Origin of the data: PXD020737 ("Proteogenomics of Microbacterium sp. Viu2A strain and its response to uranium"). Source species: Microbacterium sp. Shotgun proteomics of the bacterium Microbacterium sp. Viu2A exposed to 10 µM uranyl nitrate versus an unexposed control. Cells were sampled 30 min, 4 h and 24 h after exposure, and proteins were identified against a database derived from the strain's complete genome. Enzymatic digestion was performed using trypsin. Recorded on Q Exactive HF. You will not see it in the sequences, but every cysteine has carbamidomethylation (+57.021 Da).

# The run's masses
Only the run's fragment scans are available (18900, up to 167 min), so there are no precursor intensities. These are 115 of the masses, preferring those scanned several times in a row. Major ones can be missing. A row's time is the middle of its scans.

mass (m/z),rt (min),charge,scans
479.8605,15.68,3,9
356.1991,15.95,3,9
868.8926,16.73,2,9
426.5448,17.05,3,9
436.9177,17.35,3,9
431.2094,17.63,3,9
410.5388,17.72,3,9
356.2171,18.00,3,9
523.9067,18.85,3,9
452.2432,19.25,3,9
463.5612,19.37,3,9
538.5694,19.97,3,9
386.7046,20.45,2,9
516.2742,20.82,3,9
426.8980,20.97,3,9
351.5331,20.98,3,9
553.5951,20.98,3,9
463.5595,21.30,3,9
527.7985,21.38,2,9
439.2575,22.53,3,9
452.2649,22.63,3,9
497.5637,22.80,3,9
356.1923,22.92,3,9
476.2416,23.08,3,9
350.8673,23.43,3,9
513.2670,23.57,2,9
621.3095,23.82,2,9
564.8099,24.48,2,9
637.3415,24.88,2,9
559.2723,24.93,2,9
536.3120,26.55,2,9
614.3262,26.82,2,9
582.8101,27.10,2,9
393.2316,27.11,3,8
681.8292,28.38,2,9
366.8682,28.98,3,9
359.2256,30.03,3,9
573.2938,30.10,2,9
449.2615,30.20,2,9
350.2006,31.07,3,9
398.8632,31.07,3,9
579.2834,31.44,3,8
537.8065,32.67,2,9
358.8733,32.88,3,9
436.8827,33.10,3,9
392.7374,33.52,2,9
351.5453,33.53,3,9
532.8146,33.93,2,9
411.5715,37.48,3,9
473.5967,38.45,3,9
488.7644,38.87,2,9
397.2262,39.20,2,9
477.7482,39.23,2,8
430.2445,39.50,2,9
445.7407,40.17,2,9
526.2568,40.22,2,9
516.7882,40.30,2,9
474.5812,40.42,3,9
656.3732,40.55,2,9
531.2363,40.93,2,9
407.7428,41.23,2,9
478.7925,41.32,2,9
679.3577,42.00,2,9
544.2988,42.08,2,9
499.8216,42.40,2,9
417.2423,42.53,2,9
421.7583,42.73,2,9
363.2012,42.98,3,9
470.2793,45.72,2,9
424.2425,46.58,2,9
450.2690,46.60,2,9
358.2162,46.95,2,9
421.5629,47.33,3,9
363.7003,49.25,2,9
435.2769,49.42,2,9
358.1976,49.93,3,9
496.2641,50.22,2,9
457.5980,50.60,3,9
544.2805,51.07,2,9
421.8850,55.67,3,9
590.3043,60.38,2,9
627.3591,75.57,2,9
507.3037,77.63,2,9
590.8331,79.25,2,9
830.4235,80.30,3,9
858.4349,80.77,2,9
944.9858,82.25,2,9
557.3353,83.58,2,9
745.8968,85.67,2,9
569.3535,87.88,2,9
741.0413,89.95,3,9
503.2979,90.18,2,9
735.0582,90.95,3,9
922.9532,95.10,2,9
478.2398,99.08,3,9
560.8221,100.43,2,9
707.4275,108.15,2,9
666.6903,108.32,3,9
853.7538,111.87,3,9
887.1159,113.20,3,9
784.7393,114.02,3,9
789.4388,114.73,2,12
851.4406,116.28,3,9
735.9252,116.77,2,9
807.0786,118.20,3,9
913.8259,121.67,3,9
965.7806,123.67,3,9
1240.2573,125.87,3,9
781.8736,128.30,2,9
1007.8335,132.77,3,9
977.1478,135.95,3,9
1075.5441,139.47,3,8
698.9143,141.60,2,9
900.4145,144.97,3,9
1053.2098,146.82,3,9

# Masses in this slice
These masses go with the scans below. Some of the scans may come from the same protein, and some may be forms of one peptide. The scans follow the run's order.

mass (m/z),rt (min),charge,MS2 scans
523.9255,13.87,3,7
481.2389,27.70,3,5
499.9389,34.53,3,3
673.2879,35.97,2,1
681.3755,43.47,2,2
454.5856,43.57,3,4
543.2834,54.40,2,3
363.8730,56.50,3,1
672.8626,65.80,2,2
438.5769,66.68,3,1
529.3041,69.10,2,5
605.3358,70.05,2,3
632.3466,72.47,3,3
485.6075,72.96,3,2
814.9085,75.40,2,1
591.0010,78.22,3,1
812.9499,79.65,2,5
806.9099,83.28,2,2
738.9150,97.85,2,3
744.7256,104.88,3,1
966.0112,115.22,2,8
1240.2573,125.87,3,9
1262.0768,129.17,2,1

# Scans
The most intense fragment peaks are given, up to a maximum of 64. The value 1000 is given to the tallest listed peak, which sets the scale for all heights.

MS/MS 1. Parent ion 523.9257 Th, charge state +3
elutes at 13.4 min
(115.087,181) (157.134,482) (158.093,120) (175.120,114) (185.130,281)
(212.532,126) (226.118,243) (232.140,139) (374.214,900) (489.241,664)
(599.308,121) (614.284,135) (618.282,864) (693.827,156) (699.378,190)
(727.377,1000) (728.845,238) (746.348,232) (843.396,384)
Identified fragments: {"157.134": "a2+", "158.093": "y1-NH3+", "175.120": "y1+", "185.130": "b2+", "226.118": "internal QP", "232.140": "y2+", "374.214": "y4+", "489.241": "y5+", "599.308": "b5+", "618.282": "y6+", "699.378": "a6+", "727.377": "b6+", "728.845": "y13++", "746.348": "y7+", "843.396": "y8+"}
Peptide call: IAEREQPQEDAAGR - 99%
Protein: Ribonuclease E (F6W70_09845, A0AAD3X5V5, Microbacterium maritypicum)

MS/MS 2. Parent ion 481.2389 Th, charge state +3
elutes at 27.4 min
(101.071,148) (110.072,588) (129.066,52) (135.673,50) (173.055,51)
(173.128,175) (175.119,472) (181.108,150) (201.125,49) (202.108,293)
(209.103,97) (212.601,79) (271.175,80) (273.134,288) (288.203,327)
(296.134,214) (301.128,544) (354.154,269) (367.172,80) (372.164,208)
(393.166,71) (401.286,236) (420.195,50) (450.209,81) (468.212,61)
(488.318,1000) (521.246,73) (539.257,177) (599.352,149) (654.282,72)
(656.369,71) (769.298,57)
Identified fragments: {"101.071": "Q immonium", "110.072": "H immonium", "173.055": "internal DG", "173.128": "internal SI-CO", "175.119": "y1+", "181.108": "internal HA-CO", "201.125": "internal SI", "209.103": "internal HA", "271.175": "y2-NH3+", "288.203": "y2+", "296.134": "b3+", "367.172": "b4+", "401.286": "y3+", "450.209": "b5-H2O+", "488.318": "y4+", "521.246": "b6-H2O+", "539.257": "b6+", "599.352": "y5-NH3+", "654.282": "b7+", "656.369": "y6-NH3+"}
Peptide call: TGHATADDGQSILR - 99%
Protein: Response regulator transcription factor (NMQ05_06025, A0ACD4B9Q8, Microbacterium maritypicum)

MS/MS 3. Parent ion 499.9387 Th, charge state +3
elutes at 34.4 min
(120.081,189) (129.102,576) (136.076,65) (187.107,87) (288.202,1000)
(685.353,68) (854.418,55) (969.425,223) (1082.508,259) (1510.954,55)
Identified fragments: {"288.202": "y2+", "685.353": "y12++"}
Peptide call: KLDEAGVRPEDIR - 60%
Protein: Phenylacetate-coenzyme A ligase (MLI01_12730, A0A4Y4B3Q9, Microbacterium maritypicum), if the peptide is right

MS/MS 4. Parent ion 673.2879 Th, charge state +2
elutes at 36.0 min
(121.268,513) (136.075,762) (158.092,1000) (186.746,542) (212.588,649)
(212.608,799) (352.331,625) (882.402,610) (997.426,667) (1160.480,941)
Identified fragments: {"136.075": "Y immonium", "158.092": "a2+", "882.402": "y8+", "997.426": "y9+", "1160.480": "y10+"}
Peptide call: NAYDAGDYETAR - 90%
Protein: Uncharacterized protein (NMQ05_03870, A0ACD4B8X1, Microbacterium maritypicum)

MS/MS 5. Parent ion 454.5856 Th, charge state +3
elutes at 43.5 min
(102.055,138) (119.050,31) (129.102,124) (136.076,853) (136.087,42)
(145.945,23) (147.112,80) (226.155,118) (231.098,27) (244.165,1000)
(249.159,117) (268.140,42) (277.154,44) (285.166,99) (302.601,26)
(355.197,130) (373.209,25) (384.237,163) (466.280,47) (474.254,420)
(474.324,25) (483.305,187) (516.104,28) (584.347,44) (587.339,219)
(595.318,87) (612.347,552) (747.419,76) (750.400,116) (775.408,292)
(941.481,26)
Identified fragments: {"102.055": "E immonium", "129.102": "y1-H2O+", "136.076": "Y immonium", "147.112": "y1+", "226.155": "y2-H2O+", "231.098": "internal TE", "244.165": "y2+", "249.159": "internal YI-CO", "268.140": "b2-NH3+", "277.154": "internal YI", "285.166": "b2+", "355.197": "y3-H2O+", "373.209": "y3+", "384.237": "b3+", "466.280": "b4-NH3+", "474.254": "y4+", "483.305": "b4+", "584.347": "a5+", "587.339": "y5+", "595.318": "b5-NH3+", "612.347": "b5+", "747.419": "a6+", "750.400": "y6+", "775.408": "b6+"}
Peptide call: QRVVEYITEPK - 99%
Protein: Ribonuclease E (F6W70_09845, A0AAD3X5V5, Microbacterium maritypicum)

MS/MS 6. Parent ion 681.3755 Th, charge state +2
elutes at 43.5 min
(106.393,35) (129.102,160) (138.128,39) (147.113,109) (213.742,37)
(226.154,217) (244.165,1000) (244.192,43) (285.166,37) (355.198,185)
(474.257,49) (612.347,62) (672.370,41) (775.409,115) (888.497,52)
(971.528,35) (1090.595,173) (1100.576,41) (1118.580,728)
The same neutral mass as scan 5, in a different charge state and at about the same time. Recurring here: scan 5's b2+, b5+, b6+, y1+, y2+ and y4+.
Identified fragments: {"129.102": "y1-H2O+", "147.113": "y1+", "226.154": "y2-H2O+", "244.165": "y2+", "285.166": "b2+", "355.198": "y3-H2O+", "474.257": "y4+", "612.347": "b5+", "672.370": "precursor-H2O++", "775.409": "b6+", "888.497": "b7+", "971.528": "b8-H2O+", "1090.595": "a9+", "1100.576": "b9-H2O+", "1118.580": "b9+"}
Peptide call: QRVVEYITEPK - 99%
Protein: Ribonuclease E (F6W70_09845, A0AAD3X5V5, Microbacterium maritypicum)

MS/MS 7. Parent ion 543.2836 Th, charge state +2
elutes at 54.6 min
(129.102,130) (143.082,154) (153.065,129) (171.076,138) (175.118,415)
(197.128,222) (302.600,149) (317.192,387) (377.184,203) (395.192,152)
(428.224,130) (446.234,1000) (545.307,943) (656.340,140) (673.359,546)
Identified fragments: {"143.082": "internal AA", "175.118": "y1+", "197.128": "a2+", "317.192": "y3+", "395.192": "b4-H2O+", "428.224": "y4-H2O+", "446.234": "y4+", "545.307": "y5+", "656.340": "y6-NH3+", "673.359": "y6+"}
Peptide call: [-17.0265]-QLSTQVEAAR - 99%
Protein: Sugar ABC transporter substrate-binding protein (xylF, A0A4Y4BA09, Microbacterium maritypicum)

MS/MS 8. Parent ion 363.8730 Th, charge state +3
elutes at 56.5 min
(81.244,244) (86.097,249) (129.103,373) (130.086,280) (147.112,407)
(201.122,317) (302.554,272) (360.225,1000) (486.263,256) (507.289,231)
Identified fragments: {"86.097": "L/I immonium", "129.103": "y1-H2O+", "130.086": "y1-NH3+", "147.112": "y1+", "201.122": "a2+", "360.225": "y4+", "486.263": "b4+", "507.289": "y5+"}
Peptide call: DLRTPFGGVK - 90%
Protein: 5-carboxymethyl-2-hydroxymuconate semialdehyde dehydrogenase (hpaE, A0AAJ6ASF2, Microbacterium maritypicum)

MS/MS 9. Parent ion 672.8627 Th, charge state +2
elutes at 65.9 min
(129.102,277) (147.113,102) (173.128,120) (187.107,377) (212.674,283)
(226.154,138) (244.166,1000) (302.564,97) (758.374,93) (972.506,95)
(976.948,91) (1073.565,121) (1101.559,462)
Relative to scan 6, the neutral mass is about 17.03 Da lighter. Shared peaks include that scan's y1+ and y2+. Shifted by that mass: scan 6's b9+ to 1101.559.
Identified fragments: {"129.102": "y1-H2O+", "147.113": "y1+", "226.154": "y2-H2O+", "244.166": "y2+", "972.506": "b8+", "1073.565": "a9+", "1101.559": "b9+"}
Peptide call: [-17.0265]-QRVVEYITEPK - 90%
Protein: Ribonuclease E (F6W70_09845, A0AAD3X5V5, Microbacterium maritypicum)

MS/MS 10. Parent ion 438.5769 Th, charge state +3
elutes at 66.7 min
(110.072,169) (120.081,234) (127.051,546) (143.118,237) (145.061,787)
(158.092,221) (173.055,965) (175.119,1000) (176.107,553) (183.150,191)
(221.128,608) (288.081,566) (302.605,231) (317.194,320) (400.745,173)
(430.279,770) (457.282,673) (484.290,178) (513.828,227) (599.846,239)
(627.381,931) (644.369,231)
Identified fragments: {"145.061": "a2+", "158.092": "y1-NH3+", "173.055": "b2+", "175.119": "y1+", "288.081": "b3+", "317.194": "y3+", "400.745": "y7++", "430.279": "y4+", "457.282": "y8++", "484.290": "internal IRVD", "513.828": "y9++", "599.846": "y11++", "644.369": "y6+"}
Peptide call: DGDLIRVDIAAR - 99%
Protein: Dihydroxy-acid dehydratase (ilvD, A0AAD3X7C0, Microbacterium maritypicum)

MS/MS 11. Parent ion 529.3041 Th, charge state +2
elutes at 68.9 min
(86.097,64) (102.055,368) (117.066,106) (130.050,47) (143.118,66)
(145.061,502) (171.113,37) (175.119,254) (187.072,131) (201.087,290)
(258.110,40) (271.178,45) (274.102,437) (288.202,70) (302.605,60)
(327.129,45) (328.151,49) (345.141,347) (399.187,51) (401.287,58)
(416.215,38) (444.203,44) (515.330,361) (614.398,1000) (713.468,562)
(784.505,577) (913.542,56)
Identified fragments: {"86.097": "L/I immonium", "102.055": "E immonium", "117.066": "a2+", "143.118": "internal AV-CO", "145.061": "b2+", "171.113": "internal AV", "175.119": "y1+", "187.072": "internal GE", "201.087": "internal EA", "258.110": "internal GEA", "271.178": "y2-NH3+", "274.102": "b3+", "288.202": "y2+", "327.129": "b4-H2O+", "345.141": "b4+", "401.287": "y3+", "515.330": "y4+", "614.398": "y5+", "713.468": "y6+", "784.505": "y7+", "913.542": "y8+"}
Peptide call: SGEAVVNLLR - 99%
Protein: Dihydroxy-acid dehydratase (ilvD, A0AAD3X7C0, Microbacterium maritypicum)

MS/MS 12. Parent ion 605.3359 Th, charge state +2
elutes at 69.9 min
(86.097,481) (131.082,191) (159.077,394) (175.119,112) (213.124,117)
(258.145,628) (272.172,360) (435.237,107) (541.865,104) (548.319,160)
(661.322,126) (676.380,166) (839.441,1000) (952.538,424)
Identified fragments: {"86.097": "L/I immonium", "131.082": "a2+", "159.077": "b2+", "175.119": "y1+", "258.145": "b3+", "272.172": "y2+", "435.237": "y3+", "548.319": "y4+", "676.380": "y5+", "839.441": "y6+", "952.538": "y7+"}
Peptide call: SAVIYQIYPR - 99%
Protein: Glycoside hydrolase family 13 protein (F6W70_11525, A0AAD3ZY46, Microbacterium maritypicum)

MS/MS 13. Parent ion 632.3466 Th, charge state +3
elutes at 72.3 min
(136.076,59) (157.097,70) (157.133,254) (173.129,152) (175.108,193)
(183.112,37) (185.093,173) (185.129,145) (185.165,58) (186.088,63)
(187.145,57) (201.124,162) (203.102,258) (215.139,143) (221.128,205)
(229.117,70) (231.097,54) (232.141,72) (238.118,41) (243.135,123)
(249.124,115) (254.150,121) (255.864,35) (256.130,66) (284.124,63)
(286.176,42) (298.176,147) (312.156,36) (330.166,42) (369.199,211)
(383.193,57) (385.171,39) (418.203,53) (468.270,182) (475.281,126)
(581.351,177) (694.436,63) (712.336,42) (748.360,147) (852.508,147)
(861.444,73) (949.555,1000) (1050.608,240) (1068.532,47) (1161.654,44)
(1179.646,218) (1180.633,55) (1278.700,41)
Identified fragments: {"173.129": "internal TV-CO", "175.108": "a2+", "183.112": "internal TV-H2O", "185.093": "b2-H2O+", "187.145": "internal TI-CO", "201.124": "internal TV", "203.102": "b2+", "215.139": "internal TI", "229.117": "internal VE", "231.097": "internal ET", "232.141": "y2+", "238.118": "internal TPG-H2O", "243.135": "internal IE", "256.130": "internal TPG", "298.176": "b3-H2O+", "312.156": "internal TVE-H2O", "330.166": "internal TVE", "369.199": "y3+", "385.171": "internal ETPG", "468.270": "y4+", "475.281": "y9++", "581.351": "y5+", "694.436": "y6+", "852.508": "y8+", "949.555": "y9+", "1050.608": "y10+", "1179.646": "y11+", "1278.700": "y12+"}
Peptide call: TTIEATVETPGTILVHGR - 99%
Protein: Beta sliding clamp (MLI01_01620, A0A4Y4B4R4, Microbacterium maritypicum)

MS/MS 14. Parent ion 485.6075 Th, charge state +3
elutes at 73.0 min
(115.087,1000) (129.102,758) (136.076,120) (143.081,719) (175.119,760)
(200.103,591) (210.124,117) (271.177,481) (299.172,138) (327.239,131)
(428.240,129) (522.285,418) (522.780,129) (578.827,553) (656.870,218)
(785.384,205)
Identified fragments: {"115.087": "a2+", "143.081": "b2+", "175.119": "y1+", "200.103": "b3+", "271.177": "a4+", "299.172": "b4+", "428.240": "y3-H2O+", "522.285": "y10++", "578.827": "y11++", "656.870": "y13++", "785.384": "y7-NH3+"}
Peptide call: AAGVLGAIGAIDRDR - 90%
Protein: anthranilate synthase (PWF71_09905, A0AAJ5SHN7, Microbacterium maritypicum)

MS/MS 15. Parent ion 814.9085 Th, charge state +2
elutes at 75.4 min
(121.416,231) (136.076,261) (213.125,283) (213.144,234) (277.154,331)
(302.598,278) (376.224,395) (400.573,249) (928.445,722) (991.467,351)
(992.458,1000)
Identified fragments: {"136.076": "Y immonium", "277.154": "b2+", "376.224": "b3+", "991.467": "y10+"}
Peptide call: YLVYVPGGSM[+15.9949]NGISR - 60%
Protein: Ribonuclease E (F6W70_09845, A0AAD3X5V5, Microbacterium maritypicum), if the peptide is right

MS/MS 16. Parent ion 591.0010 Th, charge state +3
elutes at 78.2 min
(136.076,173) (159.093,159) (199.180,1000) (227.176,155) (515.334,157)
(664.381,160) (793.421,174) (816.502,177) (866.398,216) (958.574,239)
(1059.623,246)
Identified fragments: {"136.076": "Y immonium", "199.180": "a2+", "227.176": "b2+", "515.334": "y4+", "816.502": "y7+", "958.574": "y9+", "1059.623": "y10+"}
Peptide call: LLQGYHTAASTLNLIR - 90%
Protein: Phospho-2-dehydro-3-deoxyheptonate aldolase (F6W70_10415, A0A4Y4B7J5, Microbacterium maritypicum)

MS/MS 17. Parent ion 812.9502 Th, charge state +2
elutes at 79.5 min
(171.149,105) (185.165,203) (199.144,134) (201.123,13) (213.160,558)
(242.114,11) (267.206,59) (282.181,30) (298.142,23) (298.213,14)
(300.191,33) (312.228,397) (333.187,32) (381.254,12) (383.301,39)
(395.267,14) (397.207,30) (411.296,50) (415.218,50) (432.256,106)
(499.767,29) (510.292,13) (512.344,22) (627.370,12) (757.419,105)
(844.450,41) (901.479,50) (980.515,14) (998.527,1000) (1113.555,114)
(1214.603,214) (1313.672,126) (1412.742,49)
Identified fragments: {"171.149": "internal VV-CO", "185.165": "a2+", "199.144": "internal VV", "201.123": "internal VT", "213.160": "b2+", "242.114": "internal PGS", "282.181": "internal VVT-H2O", "298.213": "internal VVV", "300.191": "internal VVT", "312.228": "b3+", "333.187": "y3+", "383.301": "a4+", "411.296": "b4+", "415.218": "internal VVTD", "432.256": "y4+", "499.767": "y10++", "512.344": "b5+", "627.370": "b6+", "757.419": "y7+", "844.450": "y8+", "901.479": "y9+", "980.515": "y10-H2O+", "998.527": "y10+", "1113.555": "y11+", "1214.603": "y12+", "1313.672": "y13+", "1412.742": "y14+"}
Peptide call: IVVVTDPGSPLDVSAR - 99%
Protein: Glucose-6-phosphate isomerase (pgi, A0A4Y4BCR0, Microbacterium maritypicum)

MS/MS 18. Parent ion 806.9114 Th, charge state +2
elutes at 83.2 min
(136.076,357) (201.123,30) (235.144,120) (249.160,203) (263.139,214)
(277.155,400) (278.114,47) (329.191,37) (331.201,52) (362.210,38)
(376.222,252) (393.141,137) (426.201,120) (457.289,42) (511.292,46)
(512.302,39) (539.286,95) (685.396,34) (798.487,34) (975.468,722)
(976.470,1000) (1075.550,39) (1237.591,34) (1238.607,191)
Identified fragments: {"136.076": "Y immonium", "201.123": "internal IS", "235.144": "internal VY-CO", "249.160": "a2+", "263.139": "internal VY", "277.155": "b2+", "362.210": "internal VYV", "376.222": "b3+", "511.292": "a4+", "539.286": "b4+", "975.468": "y10+", "1237.591": "y12+"}
Peptide call: YLVYVPGGSMNGISR - 90%
Protein: Ribonuclease E (F6W70_09845, A0AAD3X5V5, Microbacterium maritypicum)
Likely also present: YNDIQIGDEIETTELVEKPRG, charge 3, m/z 807.07; its peaks: b2+ 278.114, y3+ 329.191, b3+ 393.141, y4+ 457.289, y6+ 685.396, y7+ 798.487

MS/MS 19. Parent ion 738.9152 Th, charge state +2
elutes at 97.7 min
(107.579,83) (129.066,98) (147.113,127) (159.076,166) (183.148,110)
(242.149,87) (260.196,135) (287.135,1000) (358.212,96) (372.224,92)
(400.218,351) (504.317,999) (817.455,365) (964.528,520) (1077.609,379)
Identified fragments: {"147.113": "y1+", "159.076": "b2+", "242.149": "internal QI", "260.196": "y2+", "287.135": "b3+", "358.212": "internal PFL", "372.224": "a4+", "400.218": "b4+", "504.317": "y4+", "817.455": "y8+", "964.528": "y9+", "1077.609": "y10+"}
Peptide call: TGQIIFGNAAPFLK - 99%
Protein: 5-carboxymethyl-2-hydroxymuconate semialdehyde dehydrogenase (hpaE, A0AAJ6ASF2, Microbacterium maritypicum)

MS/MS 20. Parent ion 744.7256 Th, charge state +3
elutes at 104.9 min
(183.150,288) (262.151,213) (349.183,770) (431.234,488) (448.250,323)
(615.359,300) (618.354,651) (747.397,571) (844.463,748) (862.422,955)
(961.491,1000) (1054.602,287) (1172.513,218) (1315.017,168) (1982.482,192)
Identified fragments: {"431.234": "y4+", "615.359": "y6+", "844.463": "y8+", "1054.602": "y10+"}
Peptide call: LAELESYDSGLPITQALGQAR - 60%
Protein: 5-carboxymethyl-2-hydroxymuconate semialdehyde dehydrogenase (hpaE, A0AAJ6ASF2, Microbacterium maritypicum), if the peptide is right
Likely also present: NAGATWVDEEVVVDEGLVSSR, charge 3, m/z 744.69; its peaks: y2+ 262.151, y3+ 349.183, y4+ 448.250, y6+ 618.354, y7+ 747.397, y8+ 862.422, y9+ 961.491

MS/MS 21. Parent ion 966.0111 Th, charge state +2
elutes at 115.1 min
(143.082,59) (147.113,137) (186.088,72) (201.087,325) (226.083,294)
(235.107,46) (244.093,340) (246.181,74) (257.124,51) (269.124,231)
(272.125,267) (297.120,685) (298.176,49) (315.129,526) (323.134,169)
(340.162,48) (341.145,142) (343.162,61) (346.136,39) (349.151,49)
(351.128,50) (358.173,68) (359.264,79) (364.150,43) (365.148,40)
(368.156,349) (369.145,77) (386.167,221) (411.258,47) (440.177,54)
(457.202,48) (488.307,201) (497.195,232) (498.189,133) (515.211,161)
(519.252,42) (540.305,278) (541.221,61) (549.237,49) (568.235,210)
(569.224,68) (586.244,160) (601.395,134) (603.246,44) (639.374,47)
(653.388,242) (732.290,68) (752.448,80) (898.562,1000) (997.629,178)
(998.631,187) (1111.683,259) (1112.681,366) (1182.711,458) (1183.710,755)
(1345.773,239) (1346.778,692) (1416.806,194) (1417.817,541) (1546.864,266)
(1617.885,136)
Identified fragments: {"143.082": "internal AA", "147.113": "y1+", "186.088": "internal NA", "201.087": "internal AE", "226.083": "b2-H2O+", "235.107": "internal AY", "244.093": "b2+", "246.181": "y2+", "257.124": "internal NAA", "272.125": "internal AAE", "297.120": "b3-H2O+", "298.176": "internal PSL", "315.129": "b3+", "343.162": "internal AAEA", "349.151": "internal YAN", "358.173": "a4+", "359.264": "y3+", "364.150": "internal EAY", "368.156": "b4-H2O+", "369.145": "b4-NH3+", "386.167": "b4+", "411.258": "internal PSLL", "488.307": "y4+", "497.195": "b5-H2O+", "515.211": "b5+", "540.305": "internal PSLLE", "568.235": "b6-H2O+", "569.224": "b6-NH3+", "586.244": "b6+", "601.395": "y5+", "653.388": "internal PSLLEI", "732.290": "b7-NH3+", "898.562": "y8+", "997.629": "y9+", "998.631": "y9+ iso1", "1111.683": "y10+", "1182.711": "y11+", "1345.773": "y12+", "1416.806": "y13+"}
Peptide call: ENAAEAYANVPSLLEIVK - 99%
Protein: Sugar ABC transporter substrate-binding protein (xylF, A0A4Y4BA09, Microbacterium maritypicum)

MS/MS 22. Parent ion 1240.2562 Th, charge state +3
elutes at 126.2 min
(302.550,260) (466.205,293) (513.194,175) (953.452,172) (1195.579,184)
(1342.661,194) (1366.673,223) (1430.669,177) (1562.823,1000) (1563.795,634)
Identified fragments: {"466.205": "b5+", "513.194": "internal PDDAN", "953.452": "b9+", "1195.579": "b11+", "1342.661": "b12+", "1366.673": "y12+", "1562.823": "y14+"}
Peptide call: AGHEAPYNIELFSGSPDDANAPVFFNGAMDVLQPK - 60%
Protein: Sugar ABC transporter substrate-binding protein (xylF, A0A4Y4BA09, Microbacterium maritypicum), if the peptide is right

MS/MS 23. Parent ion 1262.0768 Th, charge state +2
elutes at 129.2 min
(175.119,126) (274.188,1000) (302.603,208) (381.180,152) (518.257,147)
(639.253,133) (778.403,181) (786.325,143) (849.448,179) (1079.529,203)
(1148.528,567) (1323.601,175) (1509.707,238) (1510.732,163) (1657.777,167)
Identified fragments: {"175.119": "y1+", "274.188": "y2+", "518.257": "y4+", "778.403": "y6+", "849.448": "y7+", "1079.529": "y9+", "1323.601": "y11+", "1509.707": "y13+"}
Peptide call: DLPGPEEEFSVEDTEAFIEDVR - 90%
Protein: 6-phosphogluconate dehydrogenase, decarboxylating (gnd, A0A4Y4B400, Microbacterium maritypicum)

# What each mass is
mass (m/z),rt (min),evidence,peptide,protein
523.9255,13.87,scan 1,IAEREQPQEDAAGR,Ribonuclease E (A0AAD3X5V5)
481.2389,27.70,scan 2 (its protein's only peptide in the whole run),TGHATADDGQSILR,Response regulator transcription factor (A0ACD4B9Q8) (rests on one peptide)
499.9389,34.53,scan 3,KLDEAGVRPEDIR (uncertain),"Phenylacetate-coenzyme A ligase (A0A4Y4B3Q9), if the peptide is right"
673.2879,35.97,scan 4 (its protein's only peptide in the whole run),NAYDAGDYETAR,Uncharacterized protein (A0ACD4B8X1) (rests on one peptide)
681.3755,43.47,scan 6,QRVVEYITEPK,Ribonuclease E (A0AAD3X5V5)
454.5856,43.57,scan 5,QRVVEYITEPK,Ribonuclease E (A0AAD3X5V5)
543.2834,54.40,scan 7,[-17.0265]-QLSTQVEAAR,xylF
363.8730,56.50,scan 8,DLRTPFGGVK,hpaE
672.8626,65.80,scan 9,[-17.0265]-QRVVEYITEPK,Ribonuclease E (A0AAD3X5V5)
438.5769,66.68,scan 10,DGDLIRVDIAAR,ilvD
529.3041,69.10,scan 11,SGEAVVNLLR,ilvD
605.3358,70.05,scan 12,SAVIYQIYPR,Glycoside hydrolase family 13 protein (A0AAD3ZY46)
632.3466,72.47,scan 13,TTIEATVETPGTILVHGR,Beta sliding clamp (A0A4Y4B4R4)
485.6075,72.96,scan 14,AAGVLGAIGAIDRDR,anthranilate synthase (A0AAJ5SHN7)
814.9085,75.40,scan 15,YLVYVPGGSM[+15.9949]NGISR (uncertain),"Ribonuclease E (A0AAD3X5V5), if the peptide is right"
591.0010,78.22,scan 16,LLQGYHTAASTLNLIR,Phospho-2-dehydro-3-deoxyheptonate aldolase (A0A4Y4B7J5)
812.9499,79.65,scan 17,IVVVTDPGSPLDVSAR,pgi
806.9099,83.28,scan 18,YLVYVPGGSMNGISR,Ribonuclease E (A0AAD3X5V5)
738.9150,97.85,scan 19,TGQIIFGNAAPFLK,hpaE
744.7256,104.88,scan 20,LAELESYDSGLPITQALGQAR (uncertain),"hpaE, if the peptide is right"
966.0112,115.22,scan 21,ENAAEAYANVPSLLEIVK,xylF
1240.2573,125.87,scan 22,AGHEAPYNIELFSGSPDDANAPVFFNGAMDVLQPK (uncertain),"xylF, if the peptide is right"
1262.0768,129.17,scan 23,DLPGPEEEFSVEDTEAFIEDVR,gnd

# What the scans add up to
- Scans 1, 5, 6, 9 and 18: 3 peptides of Ribonuclease E (F6W70_09845, A0AAD3X5V5, Microbacterium maritypicum). These scans cover residues 199-212, 235-245 and 407-421 of its 864 residues. Scan 15 may belong here too.
- Scans 7 and 21: 2 peptides of Sugar ABC transporter substrate-binding protein (xylF, A0A4Y4BA09, Microbacterium maritypicum). These scans cover residues 115-124 and 351-368 of its 371 residues. Scan 22 may belong here too.
- Scans 8 and 19: 2 peptides of 5-carboxymethyl-2-hydroxymuconate semialdehyde dehydrogenase (hpaE, A0AAJ6ASF2, Microbacterium maritypicum). These scans cover residues 241-254 and 452-461 of its 499 residues. Scan 20 may belong here too.
- Scans 10 and 11: 2 peptides of Dihydroxy-acid dehydratase (ilvD, A0AAD3X7C0, Microbacterium maritypicum). These scans cover residues 251-260 and 514-525 of its 572 residues.